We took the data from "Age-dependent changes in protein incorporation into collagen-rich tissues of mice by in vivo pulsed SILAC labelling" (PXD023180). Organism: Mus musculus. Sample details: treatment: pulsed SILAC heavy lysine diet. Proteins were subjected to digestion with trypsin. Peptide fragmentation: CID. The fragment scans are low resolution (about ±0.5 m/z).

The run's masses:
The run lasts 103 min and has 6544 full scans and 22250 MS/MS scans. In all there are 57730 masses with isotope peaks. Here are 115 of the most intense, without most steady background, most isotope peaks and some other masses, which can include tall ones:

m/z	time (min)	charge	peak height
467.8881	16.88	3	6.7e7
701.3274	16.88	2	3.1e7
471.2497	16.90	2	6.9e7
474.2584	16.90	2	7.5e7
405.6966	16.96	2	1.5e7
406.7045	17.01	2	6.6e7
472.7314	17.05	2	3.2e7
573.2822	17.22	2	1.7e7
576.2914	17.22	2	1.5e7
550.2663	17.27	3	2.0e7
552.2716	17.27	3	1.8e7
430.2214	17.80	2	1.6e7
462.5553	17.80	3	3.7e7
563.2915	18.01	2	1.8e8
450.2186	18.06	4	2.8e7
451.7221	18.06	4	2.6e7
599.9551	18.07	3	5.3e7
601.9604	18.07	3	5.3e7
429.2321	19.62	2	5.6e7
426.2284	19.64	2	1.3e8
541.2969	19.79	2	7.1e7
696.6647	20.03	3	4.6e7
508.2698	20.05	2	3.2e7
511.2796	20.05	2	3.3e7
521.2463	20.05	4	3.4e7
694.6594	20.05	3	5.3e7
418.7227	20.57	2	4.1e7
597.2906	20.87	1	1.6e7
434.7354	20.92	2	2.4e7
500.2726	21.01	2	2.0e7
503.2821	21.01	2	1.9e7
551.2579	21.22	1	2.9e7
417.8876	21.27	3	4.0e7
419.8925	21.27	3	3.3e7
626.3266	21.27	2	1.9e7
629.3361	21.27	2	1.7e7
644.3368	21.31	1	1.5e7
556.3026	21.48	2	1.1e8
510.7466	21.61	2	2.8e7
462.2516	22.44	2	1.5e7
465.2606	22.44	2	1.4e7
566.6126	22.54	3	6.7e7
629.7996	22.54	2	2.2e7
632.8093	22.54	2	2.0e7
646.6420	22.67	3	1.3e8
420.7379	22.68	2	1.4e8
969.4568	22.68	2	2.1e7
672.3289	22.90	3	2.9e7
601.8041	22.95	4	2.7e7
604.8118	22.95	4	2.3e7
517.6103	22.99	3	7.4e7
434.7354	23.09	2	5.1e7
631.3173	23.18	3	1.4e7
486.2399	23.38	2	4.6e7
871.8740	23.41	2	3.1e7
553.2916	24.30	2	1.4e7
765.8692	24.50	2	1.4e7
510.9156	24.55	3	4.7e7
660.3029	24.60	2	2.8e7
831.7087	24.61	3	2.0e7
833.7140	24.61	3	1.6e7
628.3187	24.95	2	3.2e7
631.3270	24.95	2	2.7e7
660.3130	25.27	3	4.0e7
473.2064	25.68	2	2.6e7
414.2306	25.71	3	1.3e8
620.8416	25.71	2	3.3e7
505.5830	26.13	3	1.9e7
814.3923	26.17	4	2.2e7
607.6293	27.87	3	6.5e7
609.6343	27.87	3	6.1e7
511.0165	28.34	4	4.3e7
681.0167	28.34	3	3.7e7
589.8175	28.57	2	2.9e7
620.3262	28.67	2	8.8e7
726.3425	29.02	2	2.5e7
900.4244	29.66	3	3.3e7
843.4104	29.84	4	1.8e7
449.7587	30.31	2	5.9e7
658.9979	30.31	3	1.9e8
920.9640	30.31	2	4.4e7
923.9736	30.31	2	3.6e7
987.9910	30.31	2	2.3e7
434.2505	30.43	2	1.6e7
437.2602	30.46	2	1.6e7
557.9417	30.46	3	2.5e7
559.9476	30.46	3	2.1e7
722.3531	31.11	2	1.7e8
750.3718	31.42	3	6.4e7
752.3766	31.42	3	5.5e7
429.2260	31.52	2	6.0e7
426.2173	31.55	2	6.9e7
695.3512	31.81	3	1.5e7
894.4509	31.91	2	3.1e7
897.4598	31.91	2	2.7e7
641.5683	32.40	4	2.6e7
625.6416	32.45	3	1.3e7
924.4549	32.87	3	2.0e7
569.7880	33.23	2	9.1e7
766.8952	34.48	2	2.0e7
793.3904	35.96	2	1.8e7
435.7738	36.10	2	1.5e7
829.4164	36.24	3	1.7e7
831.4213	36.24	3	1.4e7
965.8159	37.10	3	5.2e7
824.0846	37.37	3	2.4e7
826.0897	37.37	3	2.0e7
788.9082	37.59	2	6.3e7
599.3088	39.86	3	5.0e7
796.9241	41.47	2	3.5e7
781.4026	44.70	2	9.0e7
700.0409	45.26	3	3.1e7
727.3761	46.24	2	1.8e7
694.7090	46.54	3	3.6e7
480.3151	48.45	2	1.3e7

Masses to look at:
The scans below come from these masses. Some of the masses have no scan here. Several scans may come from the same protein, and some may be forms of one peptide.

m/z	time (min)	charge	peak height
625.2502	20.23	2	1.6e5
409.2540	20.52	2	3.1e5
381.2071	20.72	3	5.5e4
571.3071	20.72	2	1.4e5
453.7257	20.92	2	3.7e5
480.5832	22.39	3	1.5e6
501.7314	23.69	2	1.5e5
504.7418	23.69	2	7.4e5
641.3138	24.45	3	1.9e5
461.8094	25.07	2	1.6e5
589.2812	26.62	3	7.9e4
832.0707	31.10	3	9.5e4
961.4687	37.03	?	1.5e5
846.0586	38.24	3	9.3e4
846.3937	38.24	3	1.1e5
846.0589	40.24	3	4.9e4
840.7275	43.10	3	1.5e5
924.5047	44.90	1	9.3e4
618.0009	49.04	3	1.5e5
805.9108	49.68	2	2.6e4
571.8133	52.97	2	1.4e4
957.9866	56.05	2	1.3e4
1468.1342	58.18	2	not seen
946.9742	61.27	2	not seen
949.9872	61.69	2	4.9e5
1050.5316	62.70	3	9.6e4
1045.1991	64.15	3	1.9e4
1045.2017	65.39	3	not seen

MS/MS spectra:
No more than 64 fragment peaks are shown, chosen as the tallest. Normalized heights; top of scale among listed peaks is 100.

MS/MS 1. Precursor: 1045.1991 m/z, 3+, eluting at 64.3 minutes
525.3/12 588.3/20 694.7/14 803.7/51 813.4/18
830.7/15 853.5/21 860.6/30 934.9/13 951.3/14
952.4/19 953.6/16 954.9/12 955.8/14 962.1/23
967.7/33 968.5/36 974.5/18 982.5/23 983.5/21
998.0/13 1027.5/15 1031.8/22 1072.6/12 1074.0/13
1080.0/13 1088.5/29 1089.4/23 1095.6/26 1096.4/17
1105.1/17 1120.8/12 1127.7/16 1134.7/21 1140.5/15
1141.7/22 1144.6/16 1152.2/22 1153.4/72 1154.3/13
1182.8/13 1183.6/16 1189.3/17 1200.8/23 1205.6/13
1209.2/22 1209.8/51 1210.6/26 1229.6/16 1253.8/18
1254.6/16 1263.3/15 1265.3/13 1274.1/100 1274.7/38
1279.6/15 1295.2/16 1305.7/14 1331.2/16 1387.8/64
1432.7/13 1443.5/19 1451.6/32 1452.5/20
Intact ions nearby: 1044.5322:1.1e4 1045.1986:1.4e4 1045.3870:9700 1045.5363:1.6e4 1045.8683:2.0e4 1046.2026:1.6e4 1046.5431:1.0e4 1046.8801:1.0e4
Fragment annotation:
y7	853.5
y8	982.5
y9	1095.6
y11	1253.8
y12	1387.8
y14 2+	803.7
y17 2+	967.7
y18 2+	1031.8
y21 2+	1209.2
y22 2+	1274.1
y25 2+	1451.6
b5	588.3
b9	1072.6
b7-NH3	813.4
b10-NH3	1183.6
b21-H2O 2+	1189.3
y9 13C	1096.4
y11 13C	1254.6
Likeliest peptide: TMQNLEIELQSQLSMK(+6.02)ASLENNLEETK(+6.02) (0.99)
Protein: Keratin, type I cytoskeletal 14 (Krt14, Q61781) (or a close relative)

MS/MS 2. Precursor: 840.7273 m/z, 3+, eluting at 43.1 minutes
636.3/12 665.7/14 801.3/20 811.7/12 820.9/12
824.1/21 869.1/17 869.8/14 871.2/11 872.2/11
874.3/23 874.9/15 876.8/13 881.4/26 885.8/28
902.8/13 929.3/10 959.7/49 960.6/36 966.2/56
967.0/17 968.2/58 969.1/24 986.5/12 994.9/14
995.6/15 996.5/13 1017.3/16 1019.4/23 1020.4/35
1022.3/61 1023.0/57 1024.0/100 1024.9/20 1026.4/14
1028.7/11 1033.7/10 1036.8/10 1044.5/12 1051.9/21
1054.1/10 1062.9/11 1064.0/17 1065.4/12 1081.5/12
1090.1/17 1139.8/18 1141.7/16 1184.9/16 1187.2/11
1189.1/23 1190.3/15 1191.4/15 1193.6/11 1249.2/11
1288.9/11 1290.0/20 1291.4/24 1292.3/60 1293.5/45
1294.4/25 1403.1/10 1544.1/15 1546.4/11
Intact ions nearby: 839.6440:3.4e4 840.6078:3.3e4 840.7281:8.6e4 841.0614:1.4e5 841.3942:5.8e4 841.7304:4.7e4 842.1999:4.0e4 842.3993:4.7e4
Fragment annotation:
y6	636.3
y9	881.4
y10	1044.5
y13 2+	665.7
y17 2+	902.8
y19 2+	959.7
y20 2+	994.9
Likeliest peptide: MSSILAGGSC(+57.02)RAPSTYGGMSVTSSR (0.90)
Protein: Keratin, type I cytoskeletal 14 (Krt14, Q61781) (or a close relative)

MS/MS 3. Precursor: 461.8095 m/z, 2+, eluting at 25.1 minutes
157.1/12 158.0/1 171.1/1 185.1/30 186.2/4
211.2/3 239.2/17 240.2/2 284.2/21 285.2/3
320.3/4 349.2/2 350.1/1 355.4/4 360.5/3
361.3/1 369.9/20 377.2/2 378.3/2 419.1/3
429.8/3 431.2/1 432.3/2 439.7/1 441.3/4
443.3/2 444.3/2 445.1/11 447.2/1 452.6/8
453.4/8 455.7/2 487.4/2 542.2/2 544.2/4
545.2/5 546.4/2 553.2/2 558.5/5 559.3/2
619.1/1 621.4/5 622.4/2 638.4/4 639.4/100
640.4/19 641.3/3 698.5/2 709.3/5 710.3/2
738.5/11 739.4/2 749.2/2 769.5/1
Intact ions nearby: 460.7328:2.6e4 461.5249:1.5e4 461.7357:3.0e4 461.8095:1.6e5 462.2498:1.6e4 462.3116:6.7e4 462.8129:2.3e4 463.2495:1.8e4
Fragment annotation:
y4	441.3
y6	639.4
y6 2+	320.3
y7	738.5
y7 2+	369.9
b2	185.1
b3	284.2
y6-H2O	621.4
a2	157.1
y6 13C	640.4
y7 13C	739.4
Likeliest peptide: ALVPTPGK(+6.02)K(+6.02) (0.98)
Protein: Nucleolin (Ncl, P09405)

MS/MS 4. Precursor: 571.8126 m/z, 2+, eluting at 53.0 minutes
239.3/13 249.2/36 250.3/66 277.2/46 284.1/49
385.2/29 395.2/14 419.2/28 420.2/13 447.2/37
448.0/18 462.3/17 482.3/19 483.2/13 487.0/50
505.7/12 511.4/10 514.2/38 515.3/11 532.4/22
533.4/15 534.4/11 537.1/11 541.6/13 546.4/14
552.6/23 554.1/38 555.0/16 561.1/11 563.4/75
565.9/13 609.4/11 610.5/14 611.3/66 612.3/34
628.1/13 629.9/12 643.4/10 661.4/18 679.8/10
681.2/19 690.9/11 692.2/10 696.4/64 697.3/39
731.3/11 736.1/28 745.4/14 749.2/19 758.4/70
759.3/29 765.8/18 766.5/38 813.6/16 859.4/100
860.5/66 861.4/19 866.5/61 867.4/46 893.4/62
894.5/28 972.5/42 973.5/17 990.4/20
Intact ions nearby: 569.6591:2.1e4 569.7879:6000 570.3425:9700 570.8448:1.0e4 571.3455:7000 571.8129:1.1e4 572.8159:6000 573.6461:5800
Fragment annotation:
y2	250.3
y4	462.3
y5	609.4
y6	696.4
y8	866.5
b2	277.2
b4	447.2
b8	893.4
b9-H2O	972.5
a2	249.2
b8 13C	894.5
b9-H2O 13C	973.5
Likeliest peptide: IYGISFPDPK(+6.02) (0.99)
Protein: Threonine--tRNA ligase 1, cytoplasmic (Tars1, Q9D0R2)

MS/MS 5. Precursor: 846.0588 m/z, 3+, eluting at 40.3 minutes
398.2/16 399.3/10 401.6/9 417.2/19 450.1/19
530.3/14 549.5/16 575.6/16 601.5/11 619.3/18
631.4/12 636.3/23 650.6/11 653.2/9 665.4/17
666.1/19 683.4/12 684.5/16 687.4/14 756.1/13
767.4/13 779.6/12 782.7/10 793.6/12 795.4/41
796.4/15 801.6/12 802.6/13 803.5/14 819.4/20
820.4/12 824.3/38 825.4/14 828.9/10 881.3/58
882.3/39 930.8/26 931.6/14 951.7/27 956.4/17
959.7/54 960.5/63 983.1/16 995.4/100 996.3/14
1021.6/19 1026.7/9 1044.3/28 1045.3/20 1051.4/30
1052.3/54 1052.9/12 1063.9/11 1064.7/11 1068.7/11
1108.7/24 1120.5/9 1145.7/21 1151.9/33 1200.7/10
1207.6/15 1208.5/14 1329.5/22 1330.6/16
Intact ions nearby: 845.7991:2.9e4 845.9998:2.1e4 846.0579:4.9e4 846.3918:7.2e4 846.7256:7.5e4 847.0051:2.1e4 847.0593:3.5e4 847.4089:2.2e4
Relative to scan 2, this peptide measures about 15.99 Da heavier. Recurring here: that scan's y6, y9, y13 2+, y19 2+ and y20 2+.
Fragment annotation:
y4	450.1
y6	636.3
y7	767.4
y8	824.3
y9	881.3
y13	1329.5
y13 2+	665.4
y18 2+	930.8
y19 2+	959.7
y20 2+	995.4
y21 2+	1051.4
y23 2+	1151.9
b6	619.3
b12	1207.6
b14-H2O 2+	687.4
b16-H2O 2+	819.4
y10 or b21 2+	1044.3
y8 13C	825.4
y9 13C	882.3
b12 13C	1208.5
y13 13C	1330.6
Likeliest peptide: M(+15.99)SSILAGGSC(+57.02)RAPSTYGGMSVTSSR (0.99)
Protein: Keratin, type I cytoskeletal 14 (Krt14, Q61781) (or a close relative)

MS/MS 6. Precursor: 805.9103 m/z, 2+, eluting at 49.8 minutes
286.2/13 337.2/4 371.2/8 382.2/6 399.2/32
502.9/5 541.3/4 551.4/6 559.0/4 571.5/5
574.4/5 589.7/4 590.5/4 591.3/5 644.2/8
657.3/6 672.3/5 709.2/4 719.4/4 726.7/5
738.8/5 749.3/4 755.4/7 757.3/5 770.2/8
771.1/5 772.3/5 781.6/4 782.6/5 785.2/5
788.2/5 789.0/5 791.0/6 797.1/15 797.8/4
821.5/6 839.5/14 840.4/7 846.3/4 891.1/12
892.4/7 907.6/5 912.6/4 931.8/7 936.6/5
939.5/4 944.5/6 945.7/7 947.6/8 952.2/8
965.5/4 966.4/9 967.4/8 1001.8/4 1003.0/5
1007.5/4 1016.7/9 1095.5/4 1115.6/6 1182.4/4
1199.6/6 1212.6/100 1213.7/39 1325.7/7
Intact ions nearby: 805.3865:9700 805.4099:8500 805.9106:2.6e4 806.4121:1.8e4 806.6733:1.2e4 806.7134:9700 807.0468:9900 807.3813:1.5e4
Fragment annotation:
y9	839.5
y11	1115.6
y12	1212.6
y13	1325.7
b3	286.2
b4	399.2
b7	772.3
b9	944.5
b12	1199.6
y9-H2O	821.5
b4-NH3	382.2
b7-NH3	755.4
a4	371.2
precursor-H2O 2+	797.1
y9 13C	840.4
y12 13C	1213.7
Likeliest peptide: NGNLPEFGDAIATASK(+6.02) (0.99)
Protein: Talin-1 (Tln1, P26039)

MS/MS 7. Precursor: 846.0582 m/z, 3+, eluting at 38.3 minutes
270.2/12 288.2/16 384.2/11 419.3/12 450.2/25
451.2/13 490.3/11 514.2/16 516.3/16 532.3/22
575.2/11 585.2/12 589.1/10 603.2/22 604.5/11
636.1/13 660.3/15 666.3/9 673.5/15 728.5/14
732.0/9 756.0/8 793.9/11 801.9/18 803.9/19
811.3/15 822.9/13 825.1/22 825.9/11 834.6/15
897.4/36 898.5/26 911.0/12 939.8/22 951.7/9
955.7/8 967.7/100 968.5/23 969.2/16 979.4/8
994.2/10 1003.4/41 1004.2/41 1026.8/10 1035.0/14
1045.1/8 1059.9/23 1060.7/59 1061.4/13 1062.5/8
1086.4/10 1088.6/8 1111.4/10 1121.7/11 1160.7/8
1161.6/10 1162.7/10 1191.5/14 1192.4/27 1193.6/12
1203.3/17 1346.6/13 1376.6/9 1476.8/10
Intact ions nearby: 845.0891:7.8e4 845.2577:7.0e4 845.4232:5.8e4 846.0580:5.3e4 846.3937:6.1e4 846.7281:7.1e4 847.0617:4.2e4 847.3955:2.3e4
Relative to scan 2, this peptide measures about 15.99 Da heavier. Shifted by that mass, divided by the ion's charge: that scan's y9 to 897.4, y13 2+ to 673.5, y19 2+ to 967.7, y20 2+ to 1003.4.
Fragment annotation:
y4	450.2
y9	897.4
y11	1161.6
y13 2+	673.5
y19 2+	967.7
y20 2+	1003.4
y21 2+	1059.9
y24 2+	1203.3
b4	419.3
b5	532.3
b6	603.2
b7	660.3
b12	1191.5
b5-H2O	514.2
b6-H2O	585.2
b16-H2O 2+	811.3
b21-H2O 2+	1035.0
y9 13C	898.5
Likeliest peptide: MSSILAGGSC(+57.02)RAPSTYGGM(+15.99)SVTSSR (0.99)
Protein: Keratin, type I cytoskeletal 14 (Krt14, Q61781) (or a close relative)

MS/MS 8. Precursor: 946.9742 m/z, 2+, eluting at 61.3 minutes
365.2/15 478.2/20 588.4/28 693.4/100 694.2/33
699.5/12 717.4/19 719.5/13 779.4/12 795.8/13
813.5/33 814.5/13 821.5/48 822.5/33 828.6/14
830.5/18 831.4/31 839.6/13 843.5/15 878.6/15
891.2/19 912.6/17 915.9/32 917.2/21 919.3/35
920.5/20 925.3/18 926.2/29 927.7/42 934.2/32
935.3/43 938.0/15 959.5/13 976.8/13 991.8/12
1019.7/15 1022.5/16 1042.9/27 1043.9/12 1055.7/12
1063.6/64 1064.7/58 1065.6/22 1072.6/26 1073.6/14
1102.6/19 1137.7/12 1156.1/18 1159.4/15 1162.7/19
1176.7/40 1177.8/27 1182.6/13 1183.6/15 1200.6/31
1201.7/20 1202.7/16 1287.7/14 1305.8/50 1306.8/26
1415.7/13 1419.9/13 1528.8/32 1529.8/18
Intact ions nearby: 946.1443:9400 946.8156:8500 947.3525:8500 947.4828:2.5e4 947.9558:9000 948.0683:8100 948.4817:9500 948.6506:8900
Compared with scan 1, this peptide measures about 1240.64 Da lighter. Recurring here: scan 1's b5 and b9. Shifted by that mass, divided by the ion's charge: scan 1's y25 2+ to 831.4 (y14 2+ here).
Fragment annotation:
y3	365.2
y4	478.2
y6	693.4
y7	821.5
y9	1063.6
y10	1176.7
y11	1305.8
y14 2+	831.4
b5	588.4
b6	717.4
b7	830.5
b8	959.5
b9	1072.6
b10	1200.6
b11	1287.7
b12	1415.7
b13	1528.8
b7-NH3	813.5
b10-H2O	1182.6
b10-NH3	1183.6
precursor-H2O 2+	938.0
y6 13C	694.2
b7-NH3 13C	814.5
b9 13C	1073.6
y10 13C	1177.8
b10 13C	1201.7
y11 13C	1306.8
b13 13C	1529.8
Likeliest peptide: TMQNLEIELQSQLSMK (0.99)
Protein: Keratin, type I cytoskeletal 14 (Krt14, Q61781) (or a close relative)

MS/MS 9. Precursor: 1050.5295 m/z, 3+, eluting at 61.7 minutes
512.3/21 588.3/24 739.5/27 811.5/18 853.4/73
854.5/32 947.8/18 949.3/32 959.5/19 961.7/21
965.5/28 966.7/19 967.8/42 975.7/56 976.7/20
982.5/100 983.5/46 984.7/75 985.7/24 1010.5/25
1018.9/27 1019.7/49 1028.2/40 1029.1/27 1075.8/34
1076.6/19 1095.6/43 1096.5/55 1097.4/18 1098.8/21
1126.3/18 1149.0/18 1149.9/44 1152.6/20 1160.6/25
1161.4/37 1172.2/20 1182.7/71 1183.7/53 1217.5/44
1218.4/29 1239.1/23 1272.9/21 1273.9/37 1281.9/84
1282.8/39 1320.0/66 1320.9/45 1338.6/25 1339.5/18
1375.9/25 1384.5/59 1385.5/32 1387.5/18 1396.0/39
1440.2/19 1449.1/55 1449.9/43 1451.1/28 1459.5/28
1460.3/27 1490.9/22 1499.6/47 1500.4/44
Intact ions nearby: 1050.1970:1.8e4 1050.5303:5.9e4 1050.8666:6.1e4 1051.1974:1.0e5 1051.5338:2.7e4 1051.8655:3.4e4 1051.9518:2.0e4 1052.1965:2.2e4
Compared with scan 1, the neutral mass is about 15.99 Da heavier. Recurring here: scan 1's b5, y7, y8 and y9. Shifted by that mass, divided by the ion's charge: scan 1's y14 2+ to 811.5, y17 2+ to 975.7, y21 2+ to 1217.5, y22 2+ to 1281.9, y25 2+ to 1459.5.
Fragment annotation:
y4	512.3
y6	739.5
y7	853.4
y8	982.5
y9	1095.6
y10	1182.7
y14 2+	811.5
y17 2+	975.7
y19 2+	1096.5
y20 2+	1160.6
y21 2+	1217.5
y22 2+	1281.9
y23 2+	1338.6
y25 2+	1459.5
b5	588.3
b8	959.5
b16 2+	949.3
b17 2+	984.7
b18 2+	1028.2
b20 2+	1149.0
b23 2+	1320.0
b24 2+	1384.5
b25 2+	1449.1
b26 2+	1499.6
y8-NH3	965.5
y22-H2O 2+	1272.9
y7 13C	854.5
y8 13C	983.5
y10 13C	1183.7
Likeliest peptide: TMQNLEIELQSQLSM(+15.99)K(+6.02)ASLENNLEETK(+6.02) (0.99)
Protein: Keratin, type I cytoskeletal 14 (Krt14, Q61781) (or a close relative)

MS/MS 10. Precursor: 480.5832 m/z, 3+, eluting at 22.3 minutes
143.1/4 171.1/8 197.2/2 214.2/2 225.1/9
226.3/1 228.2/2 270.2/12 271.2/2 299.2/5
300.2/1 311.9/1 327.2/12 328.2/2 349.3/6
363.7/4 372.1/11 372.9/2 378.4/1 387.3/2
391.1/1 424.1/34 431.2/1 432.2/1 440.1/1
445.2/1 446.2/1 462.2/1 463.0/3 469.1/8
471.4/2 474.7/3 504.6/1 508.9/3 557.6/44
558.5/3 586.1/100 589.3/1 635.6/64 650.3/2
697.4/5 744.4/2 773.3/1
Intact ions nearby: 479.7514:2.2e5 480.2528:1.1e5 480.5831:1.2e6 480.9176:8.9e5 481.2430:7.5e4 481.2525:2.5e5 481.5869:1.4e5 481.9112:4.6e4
Fragment annotation:
y10 2+	508.9
y11 2+	557.6
y11 3+	372.1
y12 2+	586.1
y13 2+	635.6
b2	171.1
b3	270.2
b4	327.2
a2	143.1
a4	299.2
precursor-H2O 3+	474.7
Likeliest peptide: GLVGPP(+15.99)GSRGNP(+15.99)GSR (0.35)
Protein: Collagen alpha-2(V) chain (Col5a2, Q3U962), if the peptide is right

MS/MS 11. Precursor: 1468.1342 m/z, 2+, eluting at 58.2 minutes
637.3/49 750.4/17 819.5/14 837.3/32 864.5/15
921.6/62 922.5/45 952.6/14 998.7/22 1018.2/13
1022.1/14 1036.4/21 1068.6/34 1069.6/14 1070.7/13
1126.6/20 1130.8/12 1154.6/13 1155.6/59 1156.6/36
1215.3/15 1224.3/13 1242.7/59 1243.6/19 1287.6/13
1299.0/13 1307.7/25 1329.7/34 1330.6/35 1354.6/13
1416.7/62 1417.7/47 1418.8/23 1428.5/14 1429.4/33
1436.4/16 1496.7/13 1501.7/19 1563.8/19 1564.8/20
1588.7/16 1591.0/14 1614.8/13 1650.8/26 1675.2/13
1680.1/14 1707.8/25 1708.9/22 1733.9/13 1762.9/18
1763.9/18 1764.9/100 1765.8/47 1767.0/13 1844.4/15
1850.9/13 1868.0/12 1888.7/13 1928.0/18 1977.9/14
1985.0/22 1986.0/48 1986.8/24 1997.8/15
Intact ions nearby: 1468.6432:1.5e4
Fragment annotation:
y7	637.3
y8	750.4
y10	864.5
y11	921.6
y12	1068.6
y13	1155.6
y14	1242.7
y15	1329.7
y16	1416.7
y17	1563.8
y18	1650.8
y19	1707.8
y20	1764.9
y21	1928.0
y22	1985.0
y27 2+	1215.3
y30 2+	1307.7
b9	837.3
b21	1868.0
b9-H2O	819.5
b16-H2O	1354.6
b17-H2O	1501.7
b18-H2O	1588.7
b20-H2O	1762.9
y11 13C	922.5
y12 13C	1069.6
y13 13C	1156.6
y14 13C	1243.6
y15 13C	1330.6
y16 13C	1417.7
y17 13C	1564.8
y19 13C	1708.9
b20-H2O 13C	1763.9
y20 13C	1765.8
Likeliest peptide: FSSGGAC(+57.02)GIGGGYGGSFSSSSFGGGLGSGFGGR (0.99)
Protein: Keratin, type I cytoskeletal 14 (Krt14, Q61781) (or a close relative)

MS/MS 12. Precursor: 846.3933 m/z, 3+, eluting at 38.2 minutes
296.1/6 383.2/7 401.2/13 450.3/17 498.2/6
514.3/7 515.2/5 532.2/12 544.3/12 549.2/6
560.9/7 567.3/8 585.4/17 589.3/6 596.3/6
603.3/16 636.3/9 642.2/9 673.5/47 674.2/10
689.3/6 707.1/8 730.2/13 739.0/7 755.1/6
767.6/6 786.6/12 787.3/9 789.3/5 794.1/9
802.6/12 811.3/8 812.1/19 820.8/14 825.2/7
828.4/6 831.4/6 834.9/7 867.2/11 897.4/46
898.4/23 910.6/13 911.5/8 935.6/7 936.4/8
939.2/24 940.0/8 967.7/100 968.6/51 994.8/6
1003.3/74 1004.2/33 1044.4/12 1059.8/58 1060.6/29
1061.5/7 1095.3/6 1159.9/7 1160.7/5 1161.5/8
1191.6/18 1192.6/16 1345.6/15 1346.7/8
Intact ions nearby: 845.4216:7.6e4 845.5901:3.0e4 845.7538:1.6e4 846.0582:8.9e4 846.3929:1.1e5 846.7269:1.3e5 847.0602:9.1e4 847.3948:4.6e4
Fragment annotation:
y4	450.3
y5	549.2
y6	636.3
y9	897.4
y10	1060.6
y11	1161.5
y13	1345.6
y13 2+	673.5
y16 2+	867.2
y17 2+	910.6
y18 2+	939.2
y19 2+	967.7
y20 2+	1003.3
y21 2+	1059.8
y24 3+	802.6
b5	532.2
b6	603.3
b11 2+	560.9
b12	1191.6
b12 2+	596.3
b16 2+	820.8
b21 2+	1044.4
b4-H2O	401.2
b5-H2O	514.3
b6-H2O	585.4
a10	936.4
y9 13C	898.4
y10 13C	1061.5
b12 13C	1192.6
y13 13C	1346.7
Likeliest peptide: MSSILAGGSC(+57.02)RAPSTYGGM(+15.99)SVTSSR via the M+1 peak (0.99)
Protein: Keratin, type I cytoskeletal 14 (Krt14, Q61781) (or a close relative)

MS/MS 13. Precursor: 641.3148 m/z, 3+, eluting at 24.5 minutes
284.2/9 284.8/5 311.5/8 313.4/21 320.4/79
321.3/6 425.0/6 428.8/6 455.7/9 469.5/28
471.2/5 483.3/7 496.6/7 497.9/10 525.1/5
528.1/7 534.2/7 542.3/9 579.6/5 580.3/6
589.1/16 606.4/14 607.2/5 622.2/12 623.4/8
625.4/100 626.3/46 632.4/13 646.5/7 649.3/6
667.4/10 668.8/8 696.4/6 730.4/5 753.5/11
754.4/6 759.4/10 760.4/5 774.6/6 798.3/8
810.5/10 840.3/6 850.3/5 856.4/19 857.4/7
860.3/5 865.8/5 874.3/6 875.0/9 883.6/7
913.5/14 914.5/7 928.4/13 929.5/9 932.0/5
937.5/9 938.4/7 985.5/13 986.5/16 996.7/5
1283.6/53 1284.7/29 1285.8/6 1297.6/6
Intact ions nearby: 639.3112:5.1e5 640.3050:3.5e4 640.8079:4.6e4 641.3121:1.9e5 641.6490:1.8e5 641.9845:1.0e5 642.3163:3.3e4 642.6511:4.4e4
Fragment annotation:
y5	471.2
y7	625.4
y7 2+	313.4
y8	696.4
y9	753.5
y11	937.5
y11 2+	469.5
y12 2+	497.9
b8	760.4
b10	928.4
b11	985.5
b15	1297.6
b15 2+	649.3
b19 2+	810.5
y7 13C	626.3
y9 13C	754.4
b10 13C	929.5
Likeliest peptide: SGDRGETGPAGPSGAPGPAGAR (0.80)
Protein: Collagen alpha-1(III) chain (Col3a1, P08121), if the peptide is right

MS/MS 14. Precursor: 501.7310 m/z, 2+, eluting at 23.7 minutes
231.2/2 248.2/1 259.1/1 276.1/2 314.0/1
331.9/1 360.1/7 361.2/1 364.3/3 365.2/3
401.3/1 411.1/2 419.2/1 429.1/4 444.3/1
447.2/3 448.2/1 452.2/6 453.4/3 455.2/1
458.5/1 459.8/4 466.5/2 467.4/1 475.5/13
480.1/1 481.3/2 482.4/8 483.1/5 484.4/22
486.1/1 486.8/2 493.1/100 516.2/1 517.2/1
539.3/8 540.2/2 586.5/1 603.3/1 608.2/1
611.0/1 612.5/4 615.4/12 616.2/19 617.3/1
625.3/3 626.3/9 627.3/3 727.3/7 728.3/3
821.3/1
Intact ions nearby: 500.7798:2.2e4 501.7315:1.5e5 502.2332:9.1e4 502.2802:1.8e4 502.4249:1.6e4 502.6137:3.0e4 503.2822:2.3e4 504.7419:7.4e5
Fragment annotation:
y3	365.2
y4	452.2
y5	539.3
y6	626.3
y7	727.3
y7 2+	364.3
b3-NH3	360.1
b4-NH3	447.2
precursor-H2O 2+	493.1
b3-NH3 13C	361.2
y5 13C	540.2
y6 13C	627.3
y7 13C	728.3
Likeliest peptide: QFTSSSSMK (0.98)
Protein: Keratin, type I cytoskeletal 14 (Krt14, Q61781) (or a close relative)

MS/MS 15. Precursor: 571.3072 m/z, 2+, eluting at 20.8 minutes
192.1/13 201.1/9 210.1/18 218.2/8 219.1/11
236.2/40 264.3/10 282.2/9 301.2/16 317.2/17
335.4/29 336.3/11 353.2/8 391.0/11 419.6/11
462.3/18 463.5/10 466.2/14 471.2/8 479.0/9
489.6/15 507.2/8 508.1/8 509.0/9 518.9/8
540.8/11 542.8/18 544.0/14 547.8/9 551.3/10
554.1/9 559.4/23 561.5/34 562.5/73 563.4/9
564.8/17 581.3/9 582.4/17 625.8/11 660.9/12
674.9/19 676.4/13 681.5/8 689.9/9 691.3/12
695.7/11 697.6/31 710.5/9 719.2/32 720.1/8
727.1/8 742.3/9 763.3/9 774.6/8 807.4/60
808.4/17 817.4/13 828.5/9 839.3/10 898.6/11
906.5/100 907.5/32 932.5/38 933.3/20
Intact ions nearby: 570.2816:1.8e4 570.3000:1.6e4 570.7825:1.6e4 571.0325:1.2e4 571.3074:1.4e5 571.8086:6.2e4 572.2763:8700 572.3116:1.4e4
Fragment annotation:
y2	210.1
y4	462.3
y5	561.5
y6	676.4
y7	807.4
y8	906.5
b2	236.2
b3	335.4
b4	466.2
b5	581.3
b7	817.4
b8	932.5
y2-H2O	192.1
b2-H2O	218.2
b2-NH3	219.1
b3-H2O	317.2
precursor-H2O 2+	562.5
y7 13C	808.4
y8 13C	907.5
b8 13C	933.3
Likeliest peptide: TK(+6.02)VMDVHDGK(+6.02) (0.99)
Protein: Keratin, type I cytoskeletal 14 (Krt14, Q61781) (or a close relative)

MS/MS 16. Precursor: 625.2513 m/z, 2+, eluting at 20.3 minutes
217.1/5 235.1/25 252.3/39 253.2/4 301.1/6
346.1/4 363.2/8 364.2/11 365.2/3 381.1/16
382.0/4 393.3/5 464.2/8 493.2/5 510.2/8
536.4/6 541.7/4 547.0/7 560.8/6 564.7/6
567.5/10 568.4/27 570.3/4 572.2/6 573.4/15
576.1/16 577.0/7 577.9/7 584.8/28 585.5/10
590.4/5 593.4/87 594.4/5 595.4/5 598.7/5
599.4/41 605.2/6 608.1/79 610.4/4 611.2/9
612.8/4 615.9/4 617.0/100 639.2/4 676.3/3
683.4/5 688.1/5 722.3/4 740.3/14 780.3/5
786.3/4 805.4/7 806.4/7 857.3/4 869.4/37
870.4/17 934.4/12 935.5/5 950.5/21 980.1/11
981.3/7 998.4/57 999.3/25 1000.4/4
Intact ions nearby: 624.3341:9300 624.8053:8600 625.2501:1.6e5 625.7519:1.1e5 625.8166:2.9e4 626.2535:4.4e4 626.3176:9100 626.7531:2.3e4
Fragment annotation:
y3	393.3
y4	464.2
y5	611.2
y6	740.3
y7	869.4
y8	998.4
y9 2+	568.4
b2	252.3
b3	381.1
b4	510.2
b5	639.2
b6	786.3
b7	857.3
y6-H2O	722.3
b2-NH3	235.1
b3-H2O	363.2
b3-NH3	364.2
b4-NH3	493.2
b3-NH3 13C	365.2
b3 13C	382.0
y7 13C	870.4
y8 13C	999.3
Likeliest peptide: NHEEEM(+15.99)ASMR (0.99)
Protein: Keratin, type I cytoskeletal 14 (Krt14, Q61781) (or a close relative)

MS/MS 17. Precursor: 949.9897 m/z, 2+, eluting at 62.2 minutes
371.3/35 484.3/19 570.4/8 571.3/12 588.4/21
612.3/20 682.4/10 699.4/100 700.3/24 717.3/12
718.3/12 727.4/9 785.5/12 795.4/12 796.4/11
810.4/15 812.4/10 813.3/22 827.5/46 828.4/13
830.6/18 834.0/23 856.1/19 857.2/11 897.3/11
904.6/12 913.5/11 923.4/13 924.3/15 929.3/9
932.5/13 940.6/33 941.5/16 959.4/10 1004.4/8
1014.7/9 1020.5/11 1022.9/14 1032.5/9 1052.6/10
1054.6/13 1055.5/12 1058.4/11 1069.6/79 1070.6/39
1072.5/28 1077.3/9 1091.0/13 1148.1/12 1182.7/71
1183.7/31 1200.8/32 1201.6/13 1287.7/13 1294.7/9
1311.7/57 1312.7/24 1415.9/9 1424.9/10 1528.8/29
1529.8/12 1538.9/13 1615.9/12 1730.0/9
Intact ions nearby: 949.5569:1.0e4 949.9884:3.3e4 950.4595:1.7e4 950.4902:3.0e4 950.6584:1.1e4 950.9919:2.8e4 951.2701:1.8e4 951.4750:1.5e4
Against scan 8, the neutral mass is about 6.03 Da heavier. Shared peaks include scan 8's b6, b7, b8, b9, b10, b11, b12 and b13. Shifted by that mass: that scan's y3 to 371.3, y4 to 484.3, y6 to 699.4, y7 to 827.5, y9 to 1069.6.
Fragment annotation:
y3	371.3
y4	484.3
y5	612.3
y6	699.4
y7	827.5
y8	940.6
y9	1069.6
y10	1182.7
y11	1311.7
y12	1424.9
y13	1538.9
y14 2+	834.0
b5	588.4
b6	717.3
b7	830.6
b8	959.4
b9	1072.5
b10	1200.8
b11	1287.7
b12	1415.9
b13	1528.8
b14	1615.9
y6-NH3	682.4
y7-NH3	810.4
y9-NH3	1052.6
y11-NH3	1294.7
b5-H2O	570.4
b5-NH3	571.3
b7-H2O	812.4
b7-NH3	813.3
b9-H2O	1054.6
y7 13C	828.4
y9 13C	1070.6
y10 13C	1183.7
b10 13C	1201.6
y11 13C	1312.7
b13 13C	1529.8
Likeliest peptide: TMQNLEIELQSQLSMK(+6.02) (0.99)
Protein: Keratin, type I cytoskeletal 14 (Krt14, Q61781) (or a close relative)

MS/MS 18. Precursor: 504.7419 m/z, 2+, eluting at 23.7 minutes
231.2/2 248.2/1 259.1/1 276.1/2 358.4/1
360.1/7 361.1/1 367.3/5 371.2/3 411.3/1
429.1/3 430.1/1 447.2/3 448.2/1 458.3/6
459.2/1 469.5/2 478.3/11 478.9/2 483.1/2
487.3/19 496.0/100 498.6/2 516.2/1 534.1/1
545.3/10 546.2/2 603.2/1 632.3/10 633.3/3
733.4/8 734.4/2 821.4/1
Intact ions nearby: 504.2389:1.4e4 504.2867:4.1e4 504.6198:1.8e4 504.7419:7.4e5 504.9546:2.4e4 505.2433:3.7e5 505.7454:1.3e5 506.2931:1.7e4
Relative to scan 14, this peptide measures about 6.02 Da heavier. Moved by the same mass: scan 14's y3 to 371.2, y4 to 458.3, y5 to 545.3, y6 to 632.3, y7 to 733.4.
Fragment annotation:
y3	371.2
y4	458.3
y5	545.3
y6	632.3
y7	733.4
y7 2+	367.3
b3-NH3	360.1
b4-NH3	447.2
precursor-H2O 2+	496.0
b3-NH3 13C	361.1
b4-NH3 13C	448.2
y4 13C	459.2
y5 13C	546.2
y6 13C	633.3
y7 13C	734.4
Likeliest peptide: QFTSSSSMK(+6.02) (0.99)
Protein: Keratin, type I cytoskeletal 14 (Krt14, Q61781) (or a close relative)

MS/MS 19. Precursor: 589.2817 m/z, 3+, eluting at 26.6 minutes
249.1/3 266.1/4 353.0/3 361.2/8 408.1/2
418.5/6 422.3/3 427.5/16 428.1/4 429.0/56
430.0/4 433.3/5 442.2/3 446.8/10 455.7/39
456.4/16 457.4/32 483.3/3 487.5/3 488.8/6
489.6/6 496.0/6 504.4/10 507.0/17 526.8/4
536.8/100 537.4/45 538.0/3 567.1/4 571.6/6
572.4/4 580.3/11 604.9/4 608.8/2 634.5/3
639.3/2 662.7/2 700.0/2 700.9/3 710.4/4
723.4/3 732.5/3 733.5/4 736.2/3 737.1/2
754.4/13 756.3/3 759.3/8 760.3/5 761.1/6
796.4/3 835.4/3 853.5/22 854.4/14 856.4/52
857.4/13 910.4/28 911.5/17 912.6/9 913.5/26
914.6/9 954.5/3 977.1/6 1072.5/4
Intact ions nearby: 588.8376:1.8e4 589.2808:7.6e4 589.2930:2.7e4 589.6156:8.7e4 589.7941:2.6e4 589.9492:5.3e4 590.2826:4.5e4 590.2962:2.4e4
Fragment annotation:
y3	361.2
y7	759.3
y8	856.4
y8 2+	429.0
y9	913.5
y9 2+	457.4
y10 2+	507.0
y14 2+	700.0
b5	483.3
b8	754.4
b9	853.5
b9 2+	427.5
b10	910.4
b10 2+	455.7
b11 2+	504.4
b17 2+	796.4
b10-H2O 2+	446.8
b13-H2O 2+	580.3
y7 13C	760.3
b9 13C	854.4
y8 13C	857.4
b10 13C	911.5
y9 13C	914.6
Likeliest peptide: GPRGDP(+15.99)GTVGPP(+15.99)GPMGER (0.45) or GPRGDP(+15.99)GTVGPPGPM(+15.99)GER (0.15) or GPRGDP(+15.99)GTVGPPGP(+15.99)MGER (0.10)
The peaks do not settle the modification site.
Protein: Collagen alpha-2(V) chain (Col5a2, Q3U962), if the peptide is right

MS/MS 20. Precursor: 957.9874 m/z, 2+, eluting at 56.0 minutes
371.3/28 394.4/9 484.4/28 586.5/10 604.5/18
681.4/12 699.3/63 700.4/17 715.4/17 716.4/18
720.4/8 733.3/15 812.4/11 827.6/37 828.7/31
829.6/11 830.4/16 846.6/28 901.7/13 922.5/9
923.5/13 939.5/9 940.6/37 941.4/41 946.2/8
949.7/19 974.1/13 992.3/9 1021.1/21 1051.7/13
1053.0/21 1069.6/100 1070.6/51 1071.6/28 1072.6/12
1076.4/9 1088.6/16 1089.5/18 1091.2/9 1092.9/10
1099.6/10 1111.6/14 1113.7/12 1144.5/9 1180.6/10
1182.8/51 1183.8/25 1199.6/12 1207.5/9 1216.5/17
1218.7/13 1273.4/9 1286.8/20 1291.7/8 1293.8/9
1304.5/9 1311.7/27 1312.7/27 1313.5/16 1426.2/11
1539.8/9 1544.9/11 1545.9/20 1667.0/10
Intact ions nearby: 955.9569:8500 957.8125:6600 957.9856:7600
Relative to scan 17, this peptide measures about 16.00 Da heavier. Shared peaks include that scan's y3, y4, y6, y7, y8, y9, y10 and y11. Shifted by that mass: that scan's b5 to 604.5, b6 to 733.3, b7 to 846.6, b9 to 1088.6, b10 to 1216.5.
Fragment annotation:
y3	371.3
y4	484.4
y6	699.3
y7	827.6
y8	940.6
y9	1069.6
y10	1182.8
y11	1311.7
y14	1667.0
b5	604.5
b6	733.3
b7	846.6
b9	1088.6
b10	1216.5
b13	1544.9
y6-H2O	681.4
y9-H2O	1051.7
y11-H2O	1293.8
b5-H2O	586.5
b6-H2O	715.4
b6-NH3	716.4
b10-NH3	1199.6
y6 13C	700.4
y9 13C	1070.6
y10 13C	1183.8
y11 13C	1312.7
Likeliest peptide: TM(+15.99)QNLEIELQSQLSMK(+6.02) (0.99)
Protein: Keratin, type I cytoskeletal 14 (Krt14, Q61781) (or a close relative)

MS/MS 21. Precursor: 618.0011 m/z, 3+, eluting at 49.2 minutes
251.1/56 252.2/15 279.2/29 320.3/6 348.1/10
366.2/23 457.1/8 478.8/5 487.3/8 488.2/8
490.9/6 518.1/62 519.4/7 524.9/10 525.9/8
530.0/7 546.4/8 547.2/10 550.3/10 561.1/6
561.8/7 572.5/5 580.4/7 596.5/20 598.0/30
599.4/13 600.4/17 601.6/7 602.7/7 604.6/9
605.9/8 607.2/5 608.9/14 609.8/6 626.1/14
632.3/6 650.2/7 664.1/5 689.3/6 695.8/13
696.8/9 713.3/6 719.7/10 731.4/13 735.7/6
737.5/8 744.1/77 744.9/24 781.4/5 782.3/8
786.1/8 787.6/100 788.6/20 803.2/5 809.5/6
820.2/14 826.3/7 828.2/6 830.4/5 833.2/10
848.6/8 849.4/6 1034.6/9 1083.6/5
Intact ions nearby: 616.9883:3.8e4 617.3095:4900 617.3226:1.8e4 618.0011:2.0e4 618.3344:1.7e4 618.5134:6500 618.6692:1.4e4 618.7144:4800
Fragment annotation:
y4	487.3
y6	731.4
y11 2+	695.8
y12 2+	744.1
y13 2+	787.6
b2	279.2
b3	366.2
b3-H2O	348.1
a2	251.1
b5 or b10 2+	626.1
Likeliest peptide: DYSPYFK(+6.02)TIEDLK(+6.02)SK(+6.02) (0.99)
Protein: Keratin, type I cytoskeletal 14 (Krt14, Q61781) (or a close relative)

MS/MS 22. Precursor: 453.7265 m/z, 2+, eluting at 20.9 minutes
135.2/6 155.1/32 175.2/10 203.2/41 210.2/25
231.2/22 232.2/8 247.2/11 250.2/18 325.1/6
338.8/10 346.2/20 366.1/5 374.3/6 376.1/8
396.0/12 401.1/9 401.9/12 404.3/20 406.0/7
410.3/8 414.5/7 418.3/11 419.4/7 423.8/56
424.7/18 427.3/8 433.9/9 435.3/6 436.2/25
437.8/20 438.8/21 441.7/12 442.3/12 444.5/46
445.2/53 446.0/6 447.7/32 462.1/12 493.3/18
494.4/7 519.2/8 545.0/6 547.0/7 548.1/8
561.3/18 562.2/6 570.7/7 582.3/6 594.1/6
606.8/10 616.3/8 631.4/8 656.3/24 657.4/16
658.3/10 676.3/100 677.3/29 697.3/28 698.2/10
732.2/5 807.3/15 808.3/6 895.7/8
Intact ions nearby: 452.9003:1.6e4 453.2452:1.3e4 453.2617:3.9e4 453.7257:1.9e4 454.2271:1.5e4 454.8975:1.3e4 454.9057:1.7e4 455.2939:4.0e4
Compared with scan 15, this peptide measures about 235.16 Da lighter. Recurring here: that scan's y2, y4, y5, y6 and y7. Moved by the same mass: that scan's b4 to 231.2 (b2 here), b5 to 346.2 (b3 here), b7 to 582.3 (b5 here), b8 to 697.3 (b6 here).
Fragment annotation:
y2	210.2
y3	325.1
y4	462.1
y5	561.3
y6	676.3
y6 2+	338.8
y7	807.3
y7 2+	404.3
b2	231.2
b3	346.2
b5	582.3
b6	697.3
y1-H2O	135.2
b4-H2O	427.3
a2	203.2
precursor-H2O 2+	444.5
y5 13C	562.2
y6 13C	677.3
b6 13C	698.2
y7 13C	808.3
Likeliest peptide: VMDVHDGK(+6.02) (0.99)
Protein: Keratin, type I cytoskeletal 14 (Krt14, Q61781) (or a close relative)

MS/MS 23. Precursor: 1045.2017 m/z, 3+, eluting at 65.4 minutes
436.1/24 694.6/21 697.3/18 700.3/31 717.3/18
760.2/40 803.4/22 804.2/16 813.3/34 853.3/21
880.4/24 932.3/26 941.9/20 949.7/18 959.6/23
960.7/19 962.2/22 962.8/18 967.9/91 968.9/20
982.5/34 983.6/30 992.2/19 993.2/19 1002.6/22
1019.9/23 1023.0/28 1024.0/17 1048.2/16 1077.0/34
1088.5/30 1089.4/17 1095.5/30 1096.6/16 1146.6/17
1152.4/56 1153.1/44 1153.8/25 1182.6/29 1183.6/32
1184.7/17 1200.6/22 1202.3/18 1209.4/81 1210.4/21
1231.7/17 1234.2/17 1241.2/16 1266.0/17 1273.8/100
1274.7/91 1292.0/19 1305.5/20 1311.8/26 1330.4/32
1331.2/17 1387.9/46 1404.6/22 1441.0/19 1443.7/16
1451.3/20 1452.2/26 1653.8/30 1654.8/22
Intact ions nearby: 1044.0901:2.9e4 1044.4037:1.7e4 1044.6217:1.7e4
Same precursor as scan 1. The peaks in common include scan 1's y7, y8, y9, y12, y14 2+, y21 2+, y22 2+ and y25 2+.
Fragment annotation:
y7	853.3
y8	982.5
y9	1095.5
y10	1182.6
y12	1387.9
y12 2+	694.6
y13 2+	760.2
y14 2+	803.4
y19 2+	1088.5
y20 2+	1152.4
y21 2+	1209.4
y22 2+	1273.8
y23 2+	1330.4
y25 2+	1451.3
b6	717.3
b8	959.6
b10	1200.6
b18 2+	1019.9
b19 2+	1077.0
b23 2+	1311.8
b25 2+	1441.0
b6-NH3	700.3
b7-NH3	813.3
b10-NH3	1183.6
y17 2+ or y25 3+	967.9
y9 13C	1096.6
b10-NH3 13C	1184.7
Likeliest peptide: TMQNLEIELQSQLSMK(+6.02)ASLENNLEETK(+6.02) (0.99)
Protein: Keratin, type I cytoskeletal 14 (Krt14, Q61781) (or a close relative)

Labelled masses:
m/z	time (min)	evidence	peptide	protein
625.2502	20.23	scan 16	NHEEEM(+15.99)ASMR	Krt14 (or a close relative)
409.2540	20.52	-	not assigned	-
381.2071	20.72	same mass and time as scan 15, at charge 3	TK(+6.02)VMDVHDGK(+6.02)	Krt14 (or a close relative)
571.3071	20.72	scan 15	TK(+6.02)VMDVHDGK(+6.02)	Krt14 (or a close relative)
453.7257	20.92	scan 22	VMDVHDGK(+6.02)	Krt14 (or a close relative)
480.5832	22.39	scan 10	GLVGPP(+15.99)GSRGNP(+15.99)GSR (only a guess)	Col5a2, if the peptide is right
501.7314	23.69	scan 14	QFTSSSSMK	Krt14 (or a close relative)
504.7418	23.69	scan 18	QFTSSSSMK(+6.02)	Krt14 (or a close relative)
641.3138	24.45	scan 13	SGDRGETGPAGPSGAPGPAGAR (uncertain)	Col3a1, if the peptide is right
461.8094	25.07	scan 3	ALVPTPGK(+6.02)K(+6.02)	Ncl
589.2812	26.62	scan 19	GPRGDP(+15.99)GTVGPP(+15.99)GPMGER (only a guess)	Col5a2, if the peptide is right
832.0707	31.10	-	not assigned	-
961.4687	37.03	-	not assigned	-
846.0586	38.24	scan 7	MSSILAGGSC(+57.02)RAPSTYGGM(+15.99)SVTSSR	Krt14 (or a close relative)
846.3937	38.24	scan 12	MSSILAGGSC(+57.02)RAPSTYGGM(+15.99)SVTSSR via the M+1 peak	Krt14 (or a close relative)
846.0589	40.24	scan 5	M(+15.99)SSILAGGSC(+57.02)RAPSTYGGMSVTSSR	Krt14 (or a close relative)
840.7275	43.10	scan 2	MSSILAGGSC(+57.02)RAPSTYGGMSVTSSR	Krt14 (or a close relative)
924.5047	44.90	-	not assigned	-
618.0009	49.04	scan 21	DYSPYFK(+6.02)TIEDLK(+6.02)SK(+6.02)	Krt14 (or a close relative)
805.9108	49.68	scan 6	NGNLPEFGDAIATASK(+6.02)	Tln1
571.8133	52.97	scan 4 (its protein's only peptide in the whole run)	IYGISFPDPK(+6.02)	Tars1 (rests on one peptide)
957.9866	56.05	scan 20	TM(+15.99)QNLEIELQSQLSMK(+6.02)	Krt14 (or a close relative)
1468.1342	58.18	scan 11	FSSGGAC(+57.02)GIGGGYGGSFSSSSFGGGLGSGFGGR	Krt14 (or a close relative)
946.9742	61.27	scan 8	TMQNLEIELQSQLSMK	Krt14 (or a close relative)
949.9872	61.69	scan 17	TMQNLEIELQSQLSMK(+6.02)	Krt14 (or a close relative)
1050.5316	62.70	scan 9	TMQNLEIELQSQLSM(+15.99)K(+6.02)ASLENNLEETK(+6.02)	Krt14 (or a close relative)
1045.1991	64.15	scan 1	TMQNLEIELQSQLSMK(+6.02)ASLENNLEETK(+6.02)	Krt14 (or a close relative)
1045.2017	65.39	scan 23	TMQNLEIELQSQLSMK(+6.02)ASLENNLEETK(+6.02)	Krt14 (or a close relative)

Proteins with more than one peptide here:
- Scans 1, 2, 5, 7, 8, 9, 11, 12, 14, 15, 16, 17, 18, 20, 21, 22 and 23: 9 peptides of Keratin, type I cytoskeletal 14 (Krt14, Q61781). These scans cover residues 7-15, 27-84, 167-181, 258-267, 343-369 and 462-471 of its 484 residues. 2 of the peptides could also come from a close relative.